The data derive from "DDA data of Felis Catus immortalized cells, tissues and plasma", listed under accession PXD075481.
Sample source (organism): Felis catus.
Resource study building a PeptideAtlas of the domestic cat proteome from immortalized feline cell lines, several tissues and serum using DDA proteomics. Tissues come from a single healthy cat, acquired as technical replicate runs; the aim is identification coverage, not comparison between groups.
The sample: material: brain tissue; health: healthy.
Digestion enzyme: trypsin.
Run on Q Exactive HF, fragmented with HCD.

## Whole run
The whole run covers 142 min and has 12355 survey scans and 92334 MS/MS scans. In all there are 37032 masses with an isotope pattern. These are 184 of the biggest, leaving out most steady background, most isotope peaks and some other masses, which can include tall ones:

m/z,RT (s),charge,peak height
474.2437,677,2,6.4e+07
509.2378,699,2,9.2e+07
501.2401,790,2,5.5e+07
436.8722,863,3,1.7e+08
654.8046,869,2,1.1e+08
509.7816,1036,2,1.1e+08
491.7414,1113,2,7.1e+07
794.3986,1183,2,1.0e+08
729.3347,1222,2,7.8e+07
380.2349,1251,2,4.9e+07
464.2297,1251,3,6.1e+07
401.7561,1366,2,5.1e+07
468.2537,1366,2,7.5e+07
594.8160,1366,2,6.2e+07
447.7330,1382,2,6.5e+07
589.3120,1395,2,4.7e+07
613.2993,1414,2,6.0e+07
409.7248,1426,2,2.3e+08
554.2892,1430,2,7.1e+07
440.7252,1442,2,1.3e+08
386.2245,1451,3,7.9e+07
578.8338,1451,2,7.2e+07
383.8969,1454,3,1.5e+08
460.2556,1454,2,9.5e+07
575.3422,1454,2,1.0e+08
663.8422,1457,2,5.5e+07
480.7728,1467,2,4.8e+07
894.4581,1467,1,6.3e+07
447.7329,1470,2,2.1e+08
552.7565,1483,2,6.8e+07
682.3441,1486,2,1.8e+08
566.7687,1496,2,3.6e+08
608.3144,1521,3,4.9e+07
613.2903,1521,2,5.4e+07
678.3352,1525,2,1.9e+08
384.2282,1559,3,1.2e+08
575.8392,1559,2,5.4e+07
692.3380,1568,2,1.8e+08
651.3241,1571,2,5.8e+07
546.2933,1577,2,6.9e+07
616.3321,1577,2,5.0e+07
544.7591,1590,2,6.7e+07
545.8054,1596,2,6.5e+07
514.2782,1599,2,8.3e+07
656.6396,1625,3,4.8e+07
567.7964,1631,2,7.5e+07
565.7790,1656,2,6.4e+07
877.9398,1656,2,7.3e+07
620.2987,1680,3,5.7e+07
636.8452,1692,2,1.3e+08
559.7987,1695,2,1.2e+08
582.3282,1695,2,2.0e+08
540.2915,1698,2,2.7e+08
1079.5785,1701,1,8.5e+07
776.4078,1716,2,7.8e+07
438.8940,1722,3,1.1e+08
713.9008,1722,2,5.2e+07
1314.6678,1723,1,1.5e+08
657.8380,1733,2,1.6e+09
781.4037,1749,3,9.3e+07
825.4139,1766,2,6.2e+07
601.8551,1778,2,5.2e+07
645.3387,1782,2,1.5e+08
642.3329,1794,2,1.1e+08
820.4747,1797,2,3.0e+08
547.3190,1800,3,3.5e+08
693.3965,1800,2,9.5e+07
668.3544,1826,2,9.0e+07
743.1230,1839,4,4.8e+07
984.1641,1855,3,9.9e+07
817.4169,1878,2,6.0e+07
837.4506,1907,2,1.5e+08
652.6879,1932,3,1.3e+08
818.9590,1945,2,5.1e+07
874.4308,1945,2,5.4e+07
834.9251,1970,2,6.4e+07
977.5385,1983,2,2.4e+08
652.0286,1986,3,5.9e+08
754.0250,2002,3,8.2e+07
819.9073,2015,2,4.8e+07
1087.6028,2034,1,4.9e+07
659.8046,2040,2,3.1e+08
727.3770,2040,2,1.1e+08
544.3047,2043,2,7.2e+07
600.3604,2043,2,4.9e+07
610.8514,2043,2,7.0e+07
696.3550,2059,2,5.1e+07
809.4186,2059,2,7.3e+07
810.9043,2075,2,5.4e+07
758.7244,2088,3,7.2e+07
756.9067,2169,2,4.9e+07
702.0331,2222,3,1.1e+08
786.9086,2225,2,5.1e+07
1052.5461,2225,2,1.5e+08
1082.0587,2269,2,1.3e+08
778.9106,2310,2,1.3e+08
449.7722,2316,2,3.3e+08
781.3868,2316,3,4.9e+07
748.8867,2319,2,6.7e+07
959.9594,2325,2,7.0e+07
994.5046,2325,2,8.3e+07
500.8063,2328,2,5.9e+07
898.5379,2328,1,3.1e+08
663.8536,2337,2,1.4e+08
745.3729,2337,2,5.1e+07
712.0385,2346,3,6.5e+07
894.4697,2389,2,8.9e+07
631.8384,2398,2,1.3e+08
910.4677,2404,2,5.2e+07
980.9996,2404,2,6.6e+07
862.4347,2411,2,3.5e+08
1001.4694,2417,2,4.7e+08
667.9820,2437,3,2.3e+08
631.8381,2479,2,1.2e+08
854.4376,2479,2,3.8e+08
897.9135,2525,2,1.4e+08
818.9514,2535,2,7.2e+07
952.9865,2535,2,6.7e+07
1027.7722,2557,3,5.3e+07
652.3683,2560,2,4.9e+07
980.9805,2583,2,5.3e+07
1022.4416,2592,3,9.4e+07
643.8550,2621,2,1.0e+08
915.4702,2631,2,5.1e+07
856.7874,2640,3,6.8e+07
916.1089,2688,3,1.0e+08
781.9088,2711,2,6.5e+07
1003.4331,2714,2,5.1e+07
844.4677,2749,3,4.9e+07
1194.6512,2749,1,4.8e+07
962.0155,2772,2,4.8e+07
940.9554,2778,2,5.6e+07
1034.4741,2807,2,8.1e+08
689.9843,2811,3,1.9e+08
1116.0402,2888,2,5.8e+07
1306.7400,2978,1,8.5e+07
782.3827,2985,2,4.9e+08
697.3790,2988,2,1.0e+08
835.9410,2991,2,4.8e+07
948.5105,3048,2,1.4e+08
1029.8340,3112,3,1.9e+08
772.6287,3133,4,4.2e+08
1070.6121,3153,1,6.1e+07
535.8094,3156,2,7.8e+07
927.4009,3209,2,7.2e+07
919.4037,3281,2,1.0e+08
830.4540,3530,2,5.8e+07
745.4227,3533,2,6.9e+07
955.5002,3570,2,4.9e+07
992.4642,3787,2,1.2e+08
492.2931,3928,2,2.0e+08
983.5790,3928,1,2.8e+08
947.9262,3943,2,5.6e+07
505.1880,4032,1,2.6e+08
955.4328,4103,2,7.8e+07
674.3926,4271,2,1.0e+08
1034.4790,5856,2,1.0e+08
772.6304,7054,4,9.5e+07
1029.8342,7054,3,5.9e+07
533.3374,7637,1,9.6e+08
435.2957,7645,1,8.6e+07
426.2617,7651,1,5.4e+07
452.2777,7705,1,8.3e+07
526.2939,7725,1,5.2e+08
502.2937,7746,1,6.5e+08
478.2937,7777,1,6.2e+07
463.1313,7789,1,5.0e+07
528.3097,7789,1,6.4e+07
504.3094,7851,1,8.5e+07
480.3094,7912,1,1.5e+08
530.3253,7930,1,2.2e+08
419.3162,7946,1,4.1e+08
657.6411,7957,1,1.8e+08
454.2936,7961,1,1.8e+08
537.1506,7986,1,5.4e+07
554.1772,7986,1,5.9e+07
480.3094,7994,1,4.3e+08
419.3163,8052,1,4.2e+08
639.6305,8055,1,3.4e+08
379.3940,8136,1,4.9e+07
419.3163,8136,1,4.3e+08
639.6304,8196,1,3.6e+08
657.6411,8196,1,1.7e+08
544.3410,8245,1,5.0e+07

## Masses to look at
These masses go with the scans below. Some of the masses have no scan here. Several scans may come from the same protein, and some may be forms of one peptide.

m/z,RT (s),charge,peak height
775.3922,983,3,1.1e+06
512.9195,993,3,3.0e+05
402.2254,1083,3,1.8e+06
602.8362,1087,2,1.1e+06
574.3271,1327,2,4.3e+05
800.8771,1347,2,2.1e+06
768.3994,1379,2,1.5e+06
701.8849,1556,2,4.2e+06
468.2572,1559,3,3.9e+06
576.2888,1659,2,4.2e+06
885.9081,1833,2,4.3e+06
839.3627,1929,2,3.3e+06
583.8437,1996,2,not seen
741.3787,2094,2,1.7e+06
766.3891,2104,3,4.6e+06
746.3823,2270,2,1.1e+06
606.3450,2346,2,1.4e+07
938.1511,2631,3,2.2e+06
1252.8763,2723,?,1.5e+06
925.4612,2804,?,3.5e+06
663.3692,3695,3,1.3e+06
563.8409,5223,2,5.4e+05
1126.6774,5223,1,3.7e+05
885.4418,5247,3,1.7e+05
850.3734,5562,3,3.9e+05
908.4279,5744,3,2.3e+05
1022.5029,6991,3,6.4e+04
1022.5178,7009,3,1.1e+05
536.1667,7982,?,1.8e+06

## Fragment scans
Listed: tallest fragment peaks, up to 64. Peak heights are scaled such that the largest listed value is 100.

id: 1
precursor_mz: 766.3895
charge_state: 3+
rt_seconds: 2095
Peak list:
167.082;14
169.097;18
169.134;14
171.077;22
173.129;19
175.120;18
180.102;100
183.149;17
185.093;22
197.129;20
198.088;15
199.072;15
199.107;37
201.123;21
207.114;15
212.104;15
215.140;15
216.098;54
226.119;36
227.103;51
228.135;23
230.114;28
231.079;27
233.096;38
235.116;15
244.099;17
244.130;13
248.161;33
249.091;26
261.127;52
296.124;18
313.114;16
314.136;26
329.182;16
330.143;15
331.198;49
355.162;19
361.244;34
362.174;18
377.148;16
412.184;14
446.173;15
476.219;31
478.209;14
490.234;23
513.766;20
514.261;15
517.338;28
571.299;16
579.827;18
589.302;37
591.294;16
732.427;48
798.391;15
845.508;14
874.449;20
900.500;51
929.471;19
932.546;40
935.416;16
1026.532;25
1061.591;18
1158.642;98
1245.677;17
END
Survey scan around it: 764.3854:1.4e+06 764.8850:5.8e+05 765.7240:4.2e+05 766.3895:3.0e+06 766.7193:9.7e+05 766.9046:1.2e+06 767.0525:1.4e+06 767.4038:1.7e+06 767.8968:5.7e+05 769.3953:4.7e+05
Marked peaks: y11 = 1158.642; b2 = 261.127; y7 = 732.427; y9 = 932.546; b5 = 589.302; y3 = 361.244; y2 = 248.161; M(+15.99)TQV internal = 476.219; y5 = 517.338; SPE internal = 314.136; b4 = 490.234; b2-CH4SO = 197.129; SPE-H2O internal = 296.124; y10 = 1061.591; y11^2+ = 579.827; b3 = 362.174; y12 = 1245.677; TQV internal = 329.182; b5-H2O = 571.299; M(+15.99)TQ internal = 377.148; y8 = 845.508
Plausible peptides:
* IM(+15.99)TQVSQM(+15.99)TSPESLSQGVLTK - almost certain, 99%

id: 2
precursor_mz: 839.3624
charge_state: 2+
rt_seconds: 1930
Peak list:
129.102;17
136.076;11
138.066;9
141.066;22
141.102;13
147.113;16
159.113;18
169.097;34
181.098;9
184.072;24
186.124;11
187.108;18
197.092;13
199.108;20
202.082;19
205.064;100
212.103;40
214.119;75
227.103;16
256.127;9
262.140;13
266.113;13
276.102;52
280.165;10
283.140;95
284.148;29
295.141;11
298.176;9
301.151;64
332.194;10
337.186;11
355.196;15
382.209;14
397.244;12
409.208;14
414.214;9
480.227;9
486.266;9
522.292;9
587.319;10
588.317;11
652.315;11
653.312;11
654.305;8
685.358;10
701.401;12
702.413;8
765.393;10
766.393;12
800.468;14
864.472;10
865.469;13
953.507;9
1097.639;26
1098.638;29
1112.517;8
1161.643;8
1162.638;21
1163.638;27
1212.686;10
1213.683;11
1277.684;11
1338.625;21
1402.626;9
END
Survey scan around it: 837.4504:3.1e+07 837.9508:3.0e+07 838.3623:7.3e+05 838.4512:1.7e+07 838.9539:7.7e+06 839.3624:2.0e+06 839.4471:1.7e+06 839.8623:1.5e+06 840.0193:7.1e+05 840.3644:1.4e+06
Marked peaks: b2 = 205.064; b3 = 276.102; b3-CH4SO = 212.103; b2-CH4SO = 141.066; y12-CH4SO = 1338.625; y1-H2O = 129.102; y1 = 147.113; y3 = 409.208; y2 = 262.140; Imm-Y = 136.076; y5 = 685.358; y12 = 1402.626; y4 = 522.292
Plausible peptides:
* M(+15.99)GAPESGM(+15.99)AEYLFDK - almost certain, 99%

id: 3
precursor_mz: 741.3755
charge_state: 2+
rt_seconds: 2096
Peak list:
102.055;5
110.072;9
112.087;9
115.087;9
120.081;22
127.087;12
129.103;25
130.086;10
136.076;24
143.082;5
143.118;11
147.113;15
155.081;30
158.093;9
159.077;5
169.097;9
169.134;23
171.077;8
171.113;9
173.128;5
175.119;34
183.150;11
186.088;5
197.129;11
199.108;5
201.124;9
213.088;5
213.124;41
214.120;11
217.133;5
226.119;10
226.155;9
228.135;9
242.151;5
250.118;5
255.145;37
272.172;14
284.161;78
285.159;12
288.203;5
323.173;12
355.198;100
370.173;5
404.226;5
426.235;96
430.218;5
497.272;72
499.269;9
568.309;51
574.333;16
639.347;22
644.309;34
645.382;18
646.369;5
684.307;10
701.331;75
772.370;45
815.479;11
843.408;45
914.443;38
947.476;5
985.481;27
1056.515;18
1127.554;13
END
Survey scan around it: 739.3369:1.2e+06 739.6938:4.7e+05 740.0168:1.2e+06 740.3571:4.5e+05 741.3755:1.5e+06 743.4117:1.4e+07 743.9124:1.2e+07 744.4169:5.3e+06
Marked peaks: b4 = 426.235; b5 = 497.272; b6 = 568.309; y7 = 914.443; y1 = 175.119; y8 = 985.481; Imm-F = 120.081; y9 = 1056.515; Imm-R-NH3 = 112.087; y1-NH3 = 158.093; b2 = 242.151; Imm-E = 102.055; y3 = 404.226
Plausible peptides:
* QLPSAAFFSETQR - almost certain, 99%

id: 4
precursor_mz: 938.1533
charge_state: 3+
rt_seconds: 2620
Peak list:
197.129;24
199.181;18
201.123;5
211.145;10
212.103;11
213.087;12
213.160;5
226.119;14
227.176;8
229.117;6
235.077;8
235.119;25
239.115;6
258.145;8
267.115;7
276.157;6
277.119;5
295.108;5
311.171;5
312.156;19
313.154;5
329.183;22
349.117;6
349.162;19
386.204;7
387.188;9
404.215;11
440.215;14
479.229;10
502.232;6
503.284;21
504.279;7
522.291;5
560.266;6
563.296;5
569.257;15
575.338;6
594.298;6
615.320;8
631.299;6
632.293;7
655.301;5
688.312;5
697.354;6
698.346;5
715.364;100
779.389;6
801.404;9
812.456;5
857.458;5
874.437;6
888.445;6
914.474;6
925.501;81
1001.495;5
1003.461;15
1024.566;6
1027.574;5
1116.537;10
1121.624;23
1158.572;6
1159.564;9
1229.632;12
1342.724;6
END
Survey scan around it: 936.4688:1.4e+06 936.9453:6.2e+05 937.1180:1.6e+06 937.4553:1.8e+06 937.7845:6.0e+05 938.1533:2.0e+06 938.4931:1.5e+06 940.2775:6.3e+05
Marked peaks: y6 = 715.364; y8 = 925.501; PH internal = 235.119; PV internal = 197.129; y10 = 1121.624; AGLS internal = 329.183; y4 = 503.284; PHN internal = 349.162; PDV internal = 312.156; a2 = 199.181; PDVQE internal = 569.257; PDVQ internal = 440.215; b12 = 1229.632; PD internal = 213.087; y3 = 404.215; NP internal = 212.103; IP internal = 211.145; y3-NH3 = 387.188; y2-H2O = 258.145; b2 = 227.176; M(+15.99)S internal = 235.077; b12^2+ = 615.320; y3-H2O = 386.204; y9-NH3^2+ = 504.279; b13 = 1342.724; y2 = 276.157; y9 = 1024.566; b5 = 575.338; PHNPNA internal = 631.299; y6-H2O = 697.354; M(+15.99)SN internal = 349.117; DL internal = 229.117; LS internal = 201.123; PIPDV internal = 522.291; b10 = 1027.574; b8 = 857.458; NPV internal = 311.171
Plausible peptides:
* LIPHNPNAGLSDLM(+15.99)SNPVPIPDVQEK selected as M+1 - highly likely, 85%
* LIPHNPNAGLSDLM(+15.99)SN(+0.98)PVPIPDVQEK - less likely, 10%
Either deamidation, or the instrument picked a heavier isotope.

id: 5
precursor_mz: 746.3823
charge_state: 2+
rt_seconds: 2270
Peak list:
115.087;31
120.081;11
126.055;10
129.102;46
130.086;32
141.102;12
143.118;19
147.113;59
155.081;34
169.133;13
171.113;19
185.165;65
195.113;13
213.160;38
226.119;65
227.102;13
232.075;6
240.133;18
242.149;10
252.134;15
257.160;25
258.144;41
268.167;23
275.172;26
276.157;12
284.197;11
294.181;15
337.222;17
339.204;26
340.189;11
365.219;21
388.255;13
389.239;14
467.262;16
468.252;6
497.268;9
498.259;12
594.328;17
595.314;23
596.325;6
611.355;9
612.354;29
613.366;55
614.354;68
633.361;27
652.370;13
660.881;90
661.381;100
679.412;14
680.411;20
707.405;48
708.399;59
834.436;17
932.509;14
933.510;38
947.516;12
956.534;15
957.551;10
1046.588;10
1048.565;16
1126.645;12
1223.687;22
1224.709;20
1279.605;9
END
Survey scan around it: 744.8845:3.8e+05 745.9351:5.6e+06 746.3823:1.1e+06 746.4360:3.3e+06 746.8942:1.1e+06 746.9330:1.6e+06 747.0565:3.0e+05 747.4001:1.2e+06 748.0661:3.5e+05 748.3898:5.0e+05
Marked peaks: a2 = 185.165; y1 = 147.113; y1-H2O = 129.102; b2 = 213.160; y1-NH3 = 130.086; y5 = 633.361; y7 = 834.436; y9 = 1048.565; y2 = 294.181; y8 = 947.516; b3 = 284.197; Imm-F = 120.081
Plausible peptides:
* IVAC(+57.02)TLSNPELFK - highly likely, 90%

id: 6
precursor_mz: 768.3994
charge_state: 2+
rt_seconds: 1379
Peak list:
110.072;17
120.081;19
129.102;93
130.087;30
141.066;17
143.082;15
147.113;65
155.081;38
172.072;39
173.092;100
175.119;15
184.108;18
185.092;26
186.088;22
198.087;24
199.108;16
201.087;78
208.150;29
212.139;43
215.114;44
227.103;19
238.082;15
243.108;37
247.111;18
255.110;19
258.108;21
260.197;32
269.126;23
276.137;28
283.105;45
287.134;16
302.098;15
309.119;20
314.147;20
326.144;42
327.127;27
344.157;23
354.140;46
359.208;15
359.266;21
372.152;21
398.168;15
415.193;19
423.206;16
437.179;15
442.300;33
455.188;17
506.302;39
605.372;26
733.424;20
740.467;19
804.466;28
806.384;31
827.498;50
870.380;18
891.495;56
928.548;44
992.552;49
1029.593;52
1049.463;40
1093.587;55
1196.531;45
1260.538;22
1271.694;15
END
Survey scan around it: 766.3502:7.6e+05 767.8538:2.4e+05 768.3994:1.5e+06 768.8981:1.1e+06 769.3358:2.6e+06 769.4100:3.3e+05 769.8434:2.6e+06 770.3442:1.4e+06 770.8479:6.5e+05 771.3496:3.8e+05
Marked peaks: a2 = 173.092; y1-H2O = 129.102; b2 = 201.087; y1 = 147.113; y8 = 891.495; y10 = 1093.587; y10-CH4SO = 1029.593; y8-CH4SO = 827.498; y9 = 992.552; b5-H2O = 354.140; y9-CH4SO = 928.548; y4 = 506.302; GGG internal = 172.072; GGGA internal = 243.108; y4-CH4SO = 442.300; y2 = 260.197; y1-NH3 = 130.087; y7 = 804.466; y5 = 605.372; a5 = 344.157; SAQ-H2O internal = 269.126; GGA internal = 186.088; y3 = 359.266; b3 = 258.108; b5 = 372.152; y6 = 733.424; y7-CH4SO = 740.467; SAQ internal = 287.134; y14-CH4SO = 1271.694
Plausible peptides:
* AEGGGATTSAQVM(+15.99)VIK - almost certain, 99%

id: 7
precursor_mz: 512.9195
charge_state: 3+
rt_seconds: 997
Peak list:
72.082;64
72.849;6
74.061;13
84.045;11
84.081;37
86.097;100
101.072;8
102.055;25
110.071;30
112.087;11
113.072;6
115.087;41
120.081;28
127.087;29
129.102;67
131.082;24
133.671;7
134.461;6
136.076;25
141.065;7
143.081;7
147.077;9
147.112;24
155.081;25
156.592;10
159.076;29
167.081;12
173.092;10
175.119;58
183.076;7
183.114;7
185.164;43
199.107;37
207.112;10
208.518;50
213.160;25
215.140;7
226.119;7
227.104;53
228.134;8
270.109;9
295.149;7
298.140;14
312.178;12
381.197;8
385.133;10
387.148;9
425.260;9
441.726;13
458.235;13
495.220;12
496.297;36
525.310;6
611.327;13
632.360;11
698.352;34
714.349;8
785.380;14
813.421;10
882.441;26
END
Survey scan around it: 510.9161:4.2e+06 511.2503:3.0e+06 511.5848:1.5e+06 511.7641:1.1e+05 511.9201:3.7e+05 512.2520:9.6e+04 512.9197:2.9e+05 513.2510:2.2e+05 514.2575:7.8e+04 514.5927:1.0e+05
Marked peaks: Imm-L/I = 86.097; y1 = 175.119; a2 = 115.087; y4 = 496.297; y6 = 698.352; Imm-H = 110.071; y8 = 882.441; Imm-E = 102.055; y7 = 785.380; APE internal = 298.140; y5 = 611.327; Imm-T = 74.061; y8^2+ = 441.726; y2 = 312.178; Imm-R-NH3 = 112.087; Imm-E-H2O = 84.045; y2^2+ = 156.592; y3 = 425.260; PSSD internal = 387.148; y2-NH3 = 295.149; b2 = 143.081
Plausible peptides:
* AAPEAGGTPSSDAIHR - almost certain, 99%

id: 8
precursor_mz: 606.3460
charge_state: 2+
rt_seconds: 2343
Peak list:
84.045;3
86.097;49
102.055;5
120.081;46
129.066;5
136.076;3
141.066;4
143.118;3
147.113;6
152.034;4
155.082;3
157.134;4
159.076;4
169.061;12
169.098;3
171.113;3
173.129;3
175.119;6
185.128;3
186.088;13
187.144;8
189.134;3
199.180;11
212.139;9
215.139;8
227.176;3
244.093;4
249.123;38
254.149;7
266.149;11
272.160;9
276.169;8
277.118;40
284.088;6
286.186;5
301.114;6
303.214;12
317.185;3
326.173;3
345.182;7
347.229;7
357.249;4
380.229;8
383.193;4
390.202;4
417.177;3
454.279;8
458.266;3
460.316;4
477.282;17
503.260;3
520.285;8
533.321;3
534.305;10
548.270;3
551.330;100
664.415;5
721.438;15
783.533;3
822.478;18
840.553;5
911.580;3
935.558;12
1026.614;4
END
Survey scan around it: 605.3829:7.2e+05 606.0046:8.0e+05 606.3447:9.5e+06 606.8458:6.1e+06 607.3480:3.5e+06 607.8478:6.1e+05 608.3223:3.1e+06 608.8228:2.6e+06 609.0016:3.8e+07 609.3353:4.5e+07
Marked peaks: Imm-L/I = 86.097; b2 = 186.088; b2-NH3 = 169.061; y3 = 347.229; b3-NH3 = 284.088; y1 = 147.113; b3 = 301.114; y8 = 840.553; y4 = 460.316; y10 = 1026.614; y9 = 911.580; Imm-Q-NH3 = 84.045; y7 = 783.533
Plausible peptides:
* GQDAGPLLISLK - almost certain, 99%

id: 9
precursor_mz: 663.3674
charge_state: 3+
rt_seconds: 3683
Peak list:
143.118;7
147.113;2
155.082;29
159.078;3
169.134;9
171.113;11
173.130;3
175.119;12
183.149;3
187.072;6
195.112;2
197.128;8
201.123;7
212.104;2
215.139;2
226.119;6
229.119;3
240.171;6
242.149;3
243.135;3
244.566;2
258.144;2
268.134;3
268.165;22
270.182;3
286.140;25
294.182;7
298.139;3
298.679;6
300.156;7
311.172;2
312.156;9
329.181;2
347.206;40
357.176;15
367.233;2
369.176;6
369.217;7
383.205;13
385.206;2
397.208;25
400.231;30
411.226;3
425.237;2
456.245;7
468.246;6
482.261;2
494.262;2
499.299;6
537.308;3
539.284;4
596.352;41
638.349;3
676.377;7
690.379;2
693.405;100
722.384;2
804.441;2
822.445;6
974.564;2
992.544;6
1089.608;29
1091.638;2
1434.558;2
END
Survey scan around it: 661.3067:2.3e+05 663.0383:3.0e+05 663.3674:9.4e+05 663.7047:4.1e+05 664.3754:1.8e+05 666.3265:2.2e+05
Marked peaks: none
Plausible peptides: unidentified

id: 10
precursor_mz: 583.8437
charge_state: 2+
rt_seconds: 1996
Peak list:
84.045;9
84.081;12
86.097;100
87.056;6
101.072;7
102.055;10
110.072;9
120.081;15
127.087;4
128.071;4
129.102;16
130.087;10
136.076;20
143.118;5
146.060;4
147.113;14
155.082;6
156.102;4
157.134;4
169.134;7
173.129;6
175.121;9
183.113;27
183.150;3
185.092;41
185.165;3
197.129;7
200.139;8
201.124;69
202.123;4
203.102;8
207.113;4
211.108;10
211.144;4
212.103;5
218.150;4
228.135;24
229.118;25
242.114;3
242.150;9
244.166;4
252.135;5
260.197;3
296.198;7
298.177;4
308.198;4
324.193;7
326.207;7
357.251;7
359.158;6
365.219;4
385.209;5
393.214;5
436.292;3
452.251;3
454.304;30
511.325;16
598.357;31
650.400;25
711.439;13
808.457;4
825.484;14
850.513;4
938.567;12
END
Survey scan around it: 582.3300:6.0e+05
Marked peaks: Imm-L/I = 86.097; a2 = 201.124; y6 = 598.357; y4 = 454.304; b2 = 229.118; LN internal = 228.135; y5 = 511.325; y1-H2O = 129.102; y1 = 147.113; y8 = 825.484; y7 = 711.439; Imm-K-NH3 = 84.081; y9 = 938.567; b2-H2O = 211.108; y1-NH3 = 130.087; a1 = 102.055; Imm-E-H2O = 84.045; LN-CO internal = 200.139; b3-H2O = 324.193; y3 = 357.251; GP internal = 155.082; Imm-N = 87.056; GPP internal = 252.135; y8-NH3 = 808.457; GPPL internal = 365.219; GP-CO internal = 127.087; PPL internal = 308.198; PL internal = 211.144; PL-CO internal = 183.150; SGP internal = 242.114; y2 = 260.197; y4-H2O = 436.292
Plausible peptides:
* EVLNISGPPLK - almost certain, 99%

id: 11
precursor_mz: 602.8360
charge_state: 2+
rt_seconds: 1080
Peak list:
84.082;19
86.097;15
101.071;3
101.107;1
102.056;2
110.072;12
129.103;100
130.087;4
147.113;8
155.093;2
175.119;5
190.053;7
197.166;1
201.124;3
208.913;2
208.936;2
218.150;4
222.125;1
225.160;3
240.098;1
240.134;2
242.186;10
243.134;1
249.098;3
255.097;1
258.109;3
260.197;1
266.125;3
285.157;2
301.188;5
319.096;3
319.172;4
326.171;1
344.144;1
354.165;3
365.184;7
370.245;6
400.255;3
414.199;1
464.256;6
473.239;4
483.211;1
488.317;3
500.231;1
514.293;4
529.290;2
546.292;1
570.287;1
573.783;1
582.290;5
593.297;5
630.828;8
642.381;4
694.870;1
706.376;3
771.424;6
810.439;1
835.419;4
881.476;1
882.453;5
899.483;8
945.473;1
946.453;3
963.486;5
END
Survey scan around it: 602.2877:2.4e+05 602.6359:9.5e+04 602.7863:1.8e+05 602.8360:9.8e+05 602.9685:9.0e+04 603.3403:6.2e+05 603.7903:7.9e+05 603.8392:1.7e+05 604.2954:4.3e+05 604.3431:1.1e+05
Marked peaks: y1-H2O = 129.103; Imm-K-NH3 = 84.082; Imm-L/I = 86.097; b2 = 242.186; y1 = 147.113; y8-CH4SO = 899.483; y3 = 365.184; b3 = 370.245; y4 = 464.256; y7-CH4SO = 771.424; y8 = 963.486; y3-CH4SO = 301.188; y5 = 593.297; y9-CH4SO^2+ = 514.293; y6-CH4SO = 642.381; y2 = 218.150; y7 = 835.419; y8-H2O^2+ = 473.239; y1-NH3 = 130.087; y8-NH3 = 946.453; y4-CH4SO = 400.255; Imm-Q = 101.071; y2-NH3 = 201.124; b2-NH3 = 225.160; y6 = 706.376; Imm-E = 102.056; y9^2+ = 546.292; Imm-K = 101.107; y8-H2O = 945.473
Plausible peptides:
* LKQEIEVM(+15.99)AK - almost certain, 99%

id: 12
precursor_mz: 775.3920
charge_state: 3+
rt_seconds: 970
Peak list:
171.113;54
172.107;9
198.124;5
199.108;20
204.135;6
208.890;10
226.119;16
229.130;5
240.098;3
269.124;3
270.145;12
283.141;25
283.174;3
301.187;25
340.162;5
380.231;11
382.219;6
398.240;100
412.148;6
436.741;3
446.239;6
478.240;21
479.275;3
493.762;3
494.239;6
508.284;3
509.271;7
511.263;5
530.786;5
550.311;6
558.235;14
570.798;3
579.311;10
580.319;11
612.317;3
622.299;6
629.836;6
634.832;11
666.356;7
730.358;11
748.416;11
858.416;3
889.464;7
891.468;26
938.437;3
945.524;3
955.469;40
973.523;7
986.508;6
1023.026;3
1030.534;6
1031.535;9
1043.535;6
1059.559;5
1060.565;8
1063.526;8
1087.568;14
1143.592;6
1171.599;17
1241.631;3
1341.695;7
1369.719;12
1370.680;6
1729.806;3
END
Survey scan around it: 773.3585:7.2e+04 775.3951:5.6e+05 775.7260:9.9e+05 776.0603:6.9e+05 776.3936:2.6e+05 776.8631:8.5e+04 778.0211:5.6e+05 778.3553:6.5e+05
Marked peaks: y4 = 398.240; a2 = 171.113; y9 = 955.469; y9-CH4SO = 891.468; y3 = 301.187; PQG internal = 283.141; y9^2+ = 478.240; b2 = 199.108; PQ internal = 226.119; PQGM(+15.99)Q internal = 558.235; b11 = 1087.568; y4-H2O = 380.231; y7 = 730.358; b7 = 748.416; b5 = 580.319; y21-CH4SO^2+ = 1031.535; y21^2+ = 1063.526; y7-CH4SO = 666.356; y5-NH3 = 509.271; b9 = 973.523; y9-CH4SO^2+ = 446.239; PQR internal = 382.219; y2 = 204.135; PQGGPG internal = 494.239; PQRPA internal = 550.311; PQGG internal = 340.162; PQ-CO internal = 198.124; y9-NH3 = 938.437; b13 = 1241.631; PPQR internal = 479.275; a9 = 945.524; b13-H2O^2+ = 612.317; y8 = 858.416; GGPG internal = 269.124
Plausible peptides:
* TPPQRPAPQGGPGQPQGM(+15.99)QPPGK - almost certain, 99%

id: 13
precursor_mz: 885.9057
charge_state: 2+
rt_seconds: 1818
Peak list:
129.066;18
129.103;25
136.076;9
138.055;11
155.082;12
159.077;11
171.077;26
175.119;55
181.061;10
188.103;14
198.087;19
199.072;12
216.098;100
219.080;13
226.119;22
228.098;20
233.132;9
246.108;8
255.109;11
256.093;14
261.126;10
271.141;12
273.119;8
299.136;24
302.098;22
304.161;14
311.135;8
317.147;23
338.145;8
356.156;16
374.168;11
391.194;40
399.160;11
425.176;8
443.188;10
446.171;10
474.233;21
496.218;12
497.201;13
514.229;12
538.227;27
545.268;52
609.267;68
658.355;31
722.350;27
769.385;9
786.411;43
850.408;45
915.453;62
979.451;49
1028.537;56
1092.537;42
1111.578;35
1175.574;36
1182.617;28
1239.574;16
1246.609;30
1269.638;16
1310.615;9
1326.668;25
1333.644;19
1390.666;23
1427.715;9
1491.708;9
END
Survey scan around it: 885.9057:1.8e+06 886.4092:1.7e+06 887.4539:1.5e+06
Marked peaks: b2 = 216.098; y5 = 609.267; y8-CH4SO = 915.453; y9-CH4SO = 1028.537; y1 = 175.119; y5-CH4SO = 545.268; y8 = 979.451; y7 = 850.408; y7-CH4SO = 786.411; y9 = 1092.537; y3 = 391.194; y10-CH4SO = 1175.574; y6-CH4SO = 658.355; y11-CH4SO = 1246.609; y6 = 722.350; y4 = 538.227; b3-H2O = 299.136; y13-CH4SO = 1390.666; b3 = 317.147; y4-CH4SO = 474.233; TGS-H2O internal = 228.098; b2-H2O = 198.087; y12-CH4SO = 1333.644; b4-H2O = 356.156; y10 = 1239.574; a2 = 188.103; y2 = 304.161; AM(+15.99) internal = 219.080; b6-H2O = 514.229; b2-NH3 = 199.072; TG internal = 159.077; NTG-H2O internal = 255.109; b4 = 374.168; M(+15.99)L internal = 261.126; b5-H2O = 443.188; M(+15.99)L-CO internal = 233.132; y14-CH4SO = 1491.708; y11 = 1310.615; TGS internal = 246.108; NTG internal = 273.119
Plausible peptides:
* TNTGSAM(+15.99)LEQIAM(+15.99)SER - almost certain, 99%

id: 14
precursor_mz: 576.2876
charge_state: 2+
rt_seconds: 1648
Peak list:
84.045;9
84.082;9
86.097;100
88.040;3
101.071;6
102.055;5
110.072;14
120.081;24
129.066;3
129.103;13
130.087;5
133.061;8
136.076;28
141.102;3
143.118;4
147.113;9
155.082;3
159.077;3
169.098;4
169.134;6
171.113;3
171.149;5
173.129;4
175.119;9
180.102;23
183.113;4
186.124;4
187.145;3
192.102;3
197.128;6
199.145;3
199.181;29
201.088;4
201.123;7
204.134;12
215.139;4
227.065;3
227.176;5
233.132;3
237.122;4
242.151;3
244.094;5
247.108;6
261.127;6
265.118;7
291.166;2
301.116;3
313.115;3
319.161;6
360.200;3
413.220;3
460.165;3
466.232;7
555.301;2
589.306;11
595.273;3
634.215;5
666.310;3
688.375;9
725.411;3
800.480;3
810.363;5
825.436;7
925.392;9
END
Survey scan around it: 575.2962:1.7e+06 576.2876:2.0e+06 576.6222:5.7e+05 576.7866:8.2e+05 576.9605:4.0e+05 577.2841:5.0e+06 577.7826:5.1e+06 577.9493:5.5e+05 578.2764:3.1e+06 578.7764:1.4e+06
Marked peaks: Imm-L/I = 86.097; a2 = 199.181; Imm-F = 120.081; y1-H2O = 129.103; y2 = 204.134; y9 = 925.392; y1 = 147.113; Imm-E-H2O = 84.045; Imm-K-NH3 = 84.082; y4 = 466.232; y3 = 319.161; y1-NH3 = 130.087; y8 = 810.363; b2 = 227.176; Imm-E = 102.055; y2-H2O = 186.124; AE internal = 201.088; Imm-D = 88.040; y5 = 595.273; y6 = 666.310; SA internal = 159.077
Plausible peptides:
* LLDGSAEFDGK - almost certain, 99%

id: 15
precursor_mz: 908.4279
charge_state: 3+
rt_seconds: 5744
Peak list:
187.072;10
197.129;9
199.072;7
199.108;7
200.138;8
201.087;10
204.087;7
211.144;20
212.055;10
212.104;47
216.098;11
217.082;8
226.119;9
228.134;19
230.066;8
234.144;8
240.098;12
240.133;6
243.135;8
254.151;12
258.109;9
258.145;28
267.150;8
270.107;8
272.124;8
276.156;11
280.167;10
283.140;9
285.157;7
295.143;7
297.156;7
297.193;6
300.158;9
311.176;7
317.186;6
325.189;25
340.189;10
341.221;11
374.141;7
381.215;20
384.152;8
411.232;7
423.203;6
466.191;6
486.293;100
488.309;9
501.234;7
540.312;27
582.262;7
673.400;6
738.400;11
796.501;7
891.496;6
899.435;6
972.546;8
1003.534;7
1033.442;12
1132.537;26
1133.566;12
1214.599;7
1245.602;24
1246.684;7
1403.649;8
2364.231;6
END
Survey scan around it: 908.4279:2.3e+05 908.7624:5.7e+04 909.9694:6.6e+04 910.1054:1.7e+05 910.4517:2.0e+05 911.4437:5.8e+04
Marked peaks: none
Plausible peptides: no reliable match

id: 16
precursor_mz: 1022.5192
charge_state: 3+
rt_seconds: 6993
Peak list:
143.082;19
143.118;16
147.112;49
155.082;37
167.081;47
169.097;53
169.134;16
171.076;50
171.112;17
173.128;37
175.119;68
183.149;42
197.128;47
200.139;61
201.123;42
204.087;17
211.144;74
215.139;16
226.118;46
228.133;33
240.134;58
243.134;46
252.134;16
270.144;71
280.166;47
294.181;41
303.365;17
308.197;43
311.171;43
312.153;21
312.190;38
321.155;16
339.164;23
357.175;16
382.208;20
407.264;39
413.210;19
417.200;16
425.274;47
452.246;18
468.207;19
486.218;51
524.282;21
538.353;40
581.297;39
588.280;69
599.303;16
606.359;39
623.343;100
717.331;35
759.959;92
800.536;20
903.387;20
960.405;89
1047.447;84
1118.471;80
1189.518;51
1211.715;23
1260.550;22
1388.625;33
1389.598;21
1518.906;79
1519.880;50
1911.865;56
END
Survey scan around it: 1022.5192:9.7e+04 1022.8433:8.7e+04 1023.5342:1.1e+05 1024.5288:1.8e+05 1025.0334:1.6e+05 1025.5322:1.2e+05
Marked peaks: y12 = 960.405; y13 = 1047.447; y14 = 1118.471; b3-H2O = 270.144; y8 = 588.280; y1 = 175.119; PAA internal = 240.134; y25 = 1911.865; b5-H2O = 486.218; y15 = 1189.518; IPLT internal = 425.274; PAAA internal = 311.171; PLT-H2O internal = 294.181; PLT internal = 312.190; y9 = 717.331; y18 = 1388.625; y16 = 1260.550; y11 = 903.387; PAAAA internal = 382.208; b6-H2O = 599.303; b4 = 417.200
Plausible peptides:
* SSLESIPLTLLPAAAAAAGAAAASGGEEGGGGAGGR - highly likely, 90%

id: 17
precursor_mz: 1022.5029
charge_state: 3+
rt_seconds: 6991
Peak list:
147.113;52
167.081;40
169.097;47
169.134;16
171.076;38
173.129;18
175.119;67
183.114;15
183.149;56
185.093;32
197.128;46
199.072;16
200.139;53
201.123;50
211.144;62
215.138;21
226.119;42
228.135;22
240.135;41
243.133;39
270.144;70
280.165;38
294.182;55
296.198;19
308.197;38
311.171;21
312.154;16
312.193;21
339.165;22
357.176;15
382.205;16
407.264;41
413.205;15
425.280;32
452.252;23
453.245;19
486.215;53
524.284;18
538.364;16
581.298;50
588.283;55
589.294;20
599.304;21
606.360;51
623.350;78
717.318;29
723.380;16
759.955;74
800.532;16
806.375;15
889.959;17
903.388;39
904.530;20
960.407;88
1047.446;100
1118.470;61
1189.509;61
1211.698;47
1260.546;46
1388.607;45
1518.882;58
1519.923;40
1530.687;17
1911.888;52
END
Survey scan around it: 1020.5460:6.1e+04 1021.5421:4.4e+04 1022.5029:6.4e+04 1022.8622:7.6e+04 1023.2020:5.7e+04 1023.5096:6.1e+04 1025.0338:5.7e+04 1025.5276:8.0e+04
Same precursor as scan 16 and at about the same time. Shared peaks include that scan's y11, y12, y13, y14, y15, y16, y18 and y25.
Marked peaks: y13 = 1047.446; y12 = 960.407; b3-H2O = 270.144; y1 = 175.119; y14 = 1118.470; y15 = 1189.509; y8 = 588.283; PLT-H2O internal = 294.182; b5-H2O = 486.215; y25 = 1911.888; y16 = 1260.546; y18 = 1388.607; PAA internal = 240.135; y11 = 903.388; y9 = 717.318; PLT internal = 312.193; b6-H2O = 599.304; PAAA internal = 311.171; PAAAAA internal = 453.245; y20 = 1530.687; PAAAA internal = 382.205
Plausible peptides:
* SSLESIPLTLLPAAAAAAGAAAASGGEEGGGGAGGR - highly likely, 90%

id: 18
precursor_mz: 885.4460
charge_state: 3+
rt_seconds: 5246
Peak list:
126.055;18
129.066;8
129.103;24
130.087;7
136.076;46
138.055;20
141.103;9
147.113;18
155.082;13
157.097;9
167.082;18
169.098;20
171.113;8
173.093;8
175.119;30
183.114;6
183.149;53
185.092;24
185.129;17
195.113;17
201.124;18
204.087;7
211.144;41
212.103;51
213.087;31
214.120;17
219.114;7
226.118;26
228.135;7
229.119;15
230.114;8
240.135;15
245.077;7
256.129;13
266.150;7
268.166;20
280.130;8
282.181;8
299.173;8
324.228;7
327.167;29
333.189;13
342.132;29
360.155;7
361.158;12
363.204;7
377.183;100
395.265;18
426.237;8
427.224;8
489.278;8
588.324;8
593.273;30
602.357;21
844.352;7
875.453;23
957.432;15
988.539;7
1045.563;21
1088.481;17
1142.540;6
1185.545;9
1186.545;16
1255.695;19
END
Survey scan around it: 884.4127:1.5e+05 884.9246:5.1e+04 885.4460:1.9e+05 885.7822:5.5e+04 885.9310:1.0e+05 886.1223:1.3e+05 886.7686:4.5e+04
Marked peaks: y1 = 175.119; b2 = 185.092; y9 = 875.453; y6 = 602.357; y11 = 1045.563; y13 = 1255.695; b2-H2O = 167.082; a3 = 214.120; b12 = 957.432; a2 = 157.097; y5 = 489.278; b11 = 844.352; y10 = 988.539
Plausible peptides:
* SPGGSSGGEGALIAGGGSPLGLGTDIGGSIR - highly likely, 90%

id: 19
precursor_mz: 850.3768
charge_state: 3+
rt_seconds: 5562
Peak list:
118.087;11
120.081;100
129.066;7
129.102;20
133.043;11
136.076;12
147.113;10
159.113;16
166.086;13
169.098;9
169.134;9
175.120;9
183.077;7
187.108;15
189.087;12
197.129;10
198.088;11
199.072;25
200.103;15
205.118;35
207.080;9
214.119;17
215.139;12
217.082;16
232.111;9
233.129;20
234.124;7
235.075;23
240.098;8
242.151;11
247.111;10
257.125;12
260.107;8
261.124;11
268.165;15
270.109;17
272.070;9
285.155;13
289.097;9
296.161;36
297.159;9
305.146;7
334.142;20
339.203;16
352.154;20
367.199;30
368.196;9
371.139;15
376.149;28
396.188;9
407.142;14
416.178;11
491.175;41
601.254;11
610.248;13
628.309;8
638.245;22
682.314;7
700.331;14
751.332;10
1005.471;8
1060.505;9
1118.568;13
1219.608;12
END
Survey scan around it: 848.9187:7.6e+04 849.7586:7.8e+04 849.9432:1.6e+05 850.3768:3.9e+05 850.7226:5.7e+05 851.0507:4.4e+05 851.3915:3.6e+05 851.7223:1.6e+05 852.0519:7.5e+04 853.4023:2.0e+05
Marked peaks: Imm-F = 120.081; PYDD internal = 491.175; y2 = 205.118; PYD internal = 376.149; b2-H2O = 199.072; PYDDF internal = 638.245; y3 = 352.154; y3-H2O = 334.142; b3-H2O = 270.109; b2 = 217.082; y2-H2O = 187.108; b7 = 700.331; C(+57.02)VM(+15.99) internal = 407.142; QGV internal = 285.155; Imm-Y = 136.076; a2 = 189.087; Imm-C(cam) = 133.043; b4 = 416.178; y1 = 118.087; b6 = 601.254; PYDDFI internal = 751.332; b10 = 1060.505; b7-H2O = 682.314
Plausible peptides:
* DTAQQGVVNFPYDDFIQC(+57.02)VM(+15.99)SV - highly likely, 90%

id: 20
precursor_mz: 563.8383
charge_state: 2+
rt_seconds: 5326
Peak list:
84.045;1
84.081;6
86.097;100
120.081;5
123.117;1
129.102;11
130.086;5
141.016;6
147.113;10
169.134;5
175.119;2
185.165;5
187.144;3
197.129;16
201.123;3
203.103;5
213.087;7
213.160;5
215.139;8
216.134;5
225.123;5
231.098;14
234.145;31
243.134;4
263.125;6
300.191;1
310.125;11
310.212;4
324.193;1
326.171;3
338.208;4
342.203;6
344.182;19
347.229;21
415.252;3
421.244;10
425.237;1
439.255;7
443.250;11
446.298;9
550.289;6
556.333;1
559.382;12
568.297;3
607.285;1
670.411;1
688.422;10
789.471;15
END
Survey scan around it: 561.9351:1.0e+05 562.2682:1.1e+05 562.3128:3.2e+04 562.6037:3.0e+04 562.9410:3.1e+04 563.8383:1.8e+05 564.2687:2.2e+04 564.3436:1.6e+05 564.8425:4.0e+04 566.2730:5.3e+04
Marked peaks: Imm-L/I = 86.097; y2 = 234.145; y3 = 347.229; ITE internal = 344.182; a2 = 197.129; y7 = 789.471; TE internal = 231.098; y5 = 559.382; TELV internal = 443.250; y1-H2O = 129.102; b4-H2O = 421.244; y1 = 147.113; y6 = 688.422; y4 = 446.298; IT internal = 215.139; TE-H2O internal = 213.087; b4 = 439.255; b5-H2O = 550.289; Imm-K-NH3 = 84.081; ELV internal = 342.203; y1-NH3 = 130.086; TE-CO internal = 203.103; LV-CO internal = 185.165; LV internal = 213.160; y2-H2O = 216.134; b2 = 225.123; EL internal = 243.134; a3 = 310.212; b3 = 338.208; IT-CO internal = 187.144; IS internal = 201.123; b5 = 568.297; ITE-H2O internal = 326.171; y6-H2O = 670.411; a1 = 84.045; VIS internal = 300.191; ELV-H2O internal = 324.193
Plausible peptides:
* (-17.03)-QLITELVISK - almost certain, 99%

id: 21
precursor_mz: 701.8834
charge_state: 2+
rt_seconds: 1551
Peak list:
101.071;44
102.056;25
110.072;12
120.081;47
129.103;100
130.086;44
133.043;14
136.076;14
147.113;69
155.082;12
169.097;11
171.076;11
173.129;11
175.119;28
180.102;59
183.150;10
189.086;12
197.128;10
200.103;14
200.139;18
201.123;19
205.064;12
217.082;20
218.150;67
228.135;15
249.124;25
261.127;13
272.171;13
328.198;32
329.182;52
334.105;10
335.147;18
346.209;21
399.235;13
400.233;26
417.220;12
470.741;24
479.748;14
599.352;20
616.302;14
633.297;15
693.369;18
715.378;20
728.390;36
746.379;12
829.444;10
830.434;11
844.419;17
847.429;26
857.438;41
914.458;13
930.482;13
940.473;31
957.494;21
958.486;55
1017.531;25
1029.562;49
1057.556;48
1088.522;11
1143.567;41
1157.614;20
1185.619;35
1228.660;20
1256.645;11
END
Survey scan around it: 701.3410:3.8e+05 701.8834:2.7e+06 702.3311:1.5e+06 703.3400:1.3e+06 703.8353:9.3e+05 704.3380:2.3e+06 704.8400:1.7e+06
Marked peaks: y1-H2O = 129.103; y1 = 147.113; y2 = 218.150; b8 = 958.486; y3-NH3 = 329.182; a9 = 1029.562; b9 = 1057.556; y1-NH3 = 130.086; Imm-Q = 101.071; b7 = 857.438; b6 = 728.390; b10 = 1185.619; y3-H2O = 328.198; b8-H2O = 940.473; Imm-E = 102.056; b8-H2O^2+ = 470.741; y3 = 346.209; a10 = 1157.614; b5 = 599.352; a11 = 1228.660; y2-NH3 = 201.123; prec-NH3^2+ = 693.369; y2-H2O = 200.139; b8^2+ = 479.748; b3 = 399.235; b11 = 1256.645; a7 = 829.444
Plausible peptides:
* RLESLEETVQAK - almost certain, 99%
Probably mixed in: IM(+15.99)GELEVTDQPR (2+), giving y1 = 175.119; b2 = 261.127; y2 = 272.171; y3 = 400.233; y5 = 616.302; y6 = 715.378; y7 = 844.419; y10 = 1143.567

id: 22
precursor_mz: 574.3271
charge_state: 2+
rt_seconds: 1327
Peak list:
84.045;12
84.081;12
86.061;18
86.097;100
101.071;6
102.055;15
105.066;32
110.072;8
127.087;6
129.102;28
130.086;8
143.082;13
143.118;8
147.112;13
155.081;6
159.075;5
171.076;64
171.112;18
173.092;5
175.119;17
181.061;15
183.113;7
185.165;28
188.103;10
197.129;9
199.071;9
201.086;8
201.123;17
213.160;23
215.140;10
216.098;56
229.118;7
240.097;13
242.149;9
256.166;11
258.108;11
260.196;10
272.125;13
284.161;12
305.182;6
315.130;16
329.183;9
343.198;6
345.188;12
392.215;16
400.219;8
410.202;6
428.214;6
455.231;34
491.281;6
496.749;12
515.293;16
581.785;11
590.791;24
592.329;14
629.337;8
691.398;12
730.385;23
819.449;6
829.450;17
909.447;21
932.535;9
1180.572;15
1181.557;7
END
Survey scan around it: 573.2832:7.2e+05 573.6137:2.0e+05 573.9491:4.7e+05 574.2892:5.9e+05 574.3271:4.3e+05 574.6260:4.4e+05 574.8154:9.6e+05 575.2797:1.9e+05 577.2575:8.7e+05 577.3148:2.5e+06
Marked peaks: Imm-L/I = 86.097; b2 = 216.098; y1-H2O = 129.102; y2-NH3 = 201.123; y4 = 392.215; y6 = 592.329; y1 = 147.112; y7 = 691.398; Imm-Q-NH3 = 84.045; Imm-K-NH3 = 84.081; a2 = 188.103; y9 = 932.535; b3 = 329.183; b2-NH3 = 199.071; y1-NH3 = 130.086; y8 = 819.449; y5 = 491.281; Imm-Q = 101.071; y3 = 305.182
Plausible peptides:
* SQLQVTVSSAK - almost certain, 99%

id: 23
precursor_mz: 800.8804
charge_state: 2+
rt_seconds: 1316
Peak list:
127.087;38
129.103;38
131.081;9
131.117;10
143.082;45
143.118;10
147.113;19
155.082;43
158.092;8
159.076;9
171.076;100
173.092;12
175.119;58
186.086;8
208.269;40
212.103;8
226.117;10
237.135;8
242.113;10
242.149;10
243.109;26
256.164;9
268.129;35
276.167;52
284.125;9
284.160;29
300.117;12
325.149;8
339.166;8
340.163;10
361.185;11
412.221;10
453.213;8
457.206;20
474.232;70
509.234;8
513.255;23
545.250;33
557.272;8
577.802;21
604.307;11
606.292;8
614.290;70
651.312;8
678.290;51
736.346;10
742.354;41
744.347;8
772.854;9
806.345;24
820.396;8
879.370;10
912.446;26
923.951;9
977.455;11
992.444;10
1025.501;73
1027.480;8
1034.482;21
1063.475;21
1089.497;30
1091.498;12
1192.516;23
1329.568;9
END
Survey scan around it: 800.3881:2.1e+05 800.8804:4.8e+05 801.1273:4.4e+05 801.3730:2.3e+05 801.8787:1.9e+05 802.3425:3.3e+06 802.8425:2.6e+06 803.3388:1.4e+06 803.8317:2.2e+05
Marked peaks: y1 = 175.119; y2 = 276.167; b2-H2O = 155.082; y10 = 1192.516; y9 = 1063.475; b2 = 173.092; y5 = 604.307; y7 = 879.370; y8 = 992.444; y11 = 1329.568; y1-NH3 = 158.092
Plausible peptides:
* TAVHEALC(+57.02)DNVDTR - almost certain, 99%

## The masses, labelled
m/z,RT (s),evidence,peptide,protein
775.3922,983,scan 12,TPPQRPAPQGGPGQPQGM(+15.99)QPPGK,SYN2
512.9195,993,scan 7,AAPEAGGTPSSDAIHR,CORO1A
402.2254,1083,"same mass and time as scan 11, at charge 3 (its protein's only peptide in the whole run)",LKQEIEVM(+15.99)AK,ZMPSTE24 (rests on one peptide)
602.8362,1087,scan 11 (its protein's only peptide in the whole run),LKQEIEVM(+15.99)AK,ZMPSTE24 (rests on one peptide)
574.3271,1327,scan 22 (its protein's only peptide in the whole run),SQLQVTVSSAK,WWP1 (rests on one peptide)
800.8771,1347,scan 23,TAVHEALC(+57.02)DNVDTR,CARS1
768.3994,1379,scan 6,AEGGGATTSAQVM(+15.99)VIK,MECP2
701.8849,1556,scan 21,RLESLEETVQAK,CORO1A
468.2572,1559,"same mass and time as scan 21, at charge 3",RLESLEETVQAK,CORO1A
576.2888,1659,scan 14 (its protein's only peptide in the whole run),LLDGSAEFDGK,IGSF21 (rests on one peptide)
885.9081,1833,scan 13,TNTGSAM(+15.99)LEQIAM(+15.99)SER,SYN2
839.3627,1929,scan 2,M(+15.99)GAPESGM(+15.99)AEYLFDK,FTH1
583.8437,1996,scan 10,EVLNISGPPLK,LAP3
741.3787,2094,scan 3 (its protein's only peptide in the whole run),QLPSAAFFSETQR,EIF2AK4 (rests on one peptide)
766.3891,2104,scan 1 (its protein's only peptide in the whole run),IM(+15.99)TQVSQM(+15.99)TSPESLSQGVLTK,UPAR/Ly6 domain-containing protein (A0ABI7VXQ9) (rests on one peptide)
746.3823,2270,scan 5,IVAC(+57.02)TLSNPELFK,GOT1
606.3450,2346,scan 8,GQDAGPLLISLK,CORO1A
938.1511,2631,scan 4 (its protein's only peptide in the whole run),LIPHNPNAGLSDLM(+15.99)SNPVPIPDVQEK selected as M+1,RYR2 (rests on one peptide)
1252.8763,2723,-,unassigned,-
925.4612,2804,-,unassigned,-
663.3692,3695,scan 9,unassigned,-
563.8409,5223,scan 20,(-17.03)-QLITELVISK,SYN2
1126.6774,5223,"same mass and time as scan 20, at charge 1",(-17.03)-QLITELVISK,SYN2
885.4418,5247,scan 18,SPGGSSGGEGALIAGGGSPLGLGTDIGGSIR,FAAH
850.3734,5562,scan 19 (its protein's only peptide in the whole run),DTAQQGVVNFPYDDFIQC(+57.02)VM(+15.99)SV,SRI (rests on one peptide)
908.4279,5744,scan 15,unassigned,-
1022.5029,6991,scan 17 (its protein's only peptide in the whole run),SSLESIPLTLLPAAAAAAGAAAASGGEEGGGGAGGR,EXOC8 (rests on one peptide)
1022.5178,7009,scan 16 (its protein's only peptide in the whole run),SSLESIPLTLLPAAAAAAGAAAASGGEEGGGGAGGR,EXOC8 (rests on one peptide)
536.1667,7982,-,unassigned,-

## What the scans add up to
- Scans 7, 8 and 21: 3 peptides of Coronin (CORO1A, A0ABI7ZW80). These scans cover residues 395-406, 430-445 and 463-474 of its 474 residues.
- Scans 12, 13 and 20: 3 peptides of Synapsin II (SYN2, A0ABI7WQI1). These scans cover residues 342-357, 409-418 and 453-475 of its 551 residues.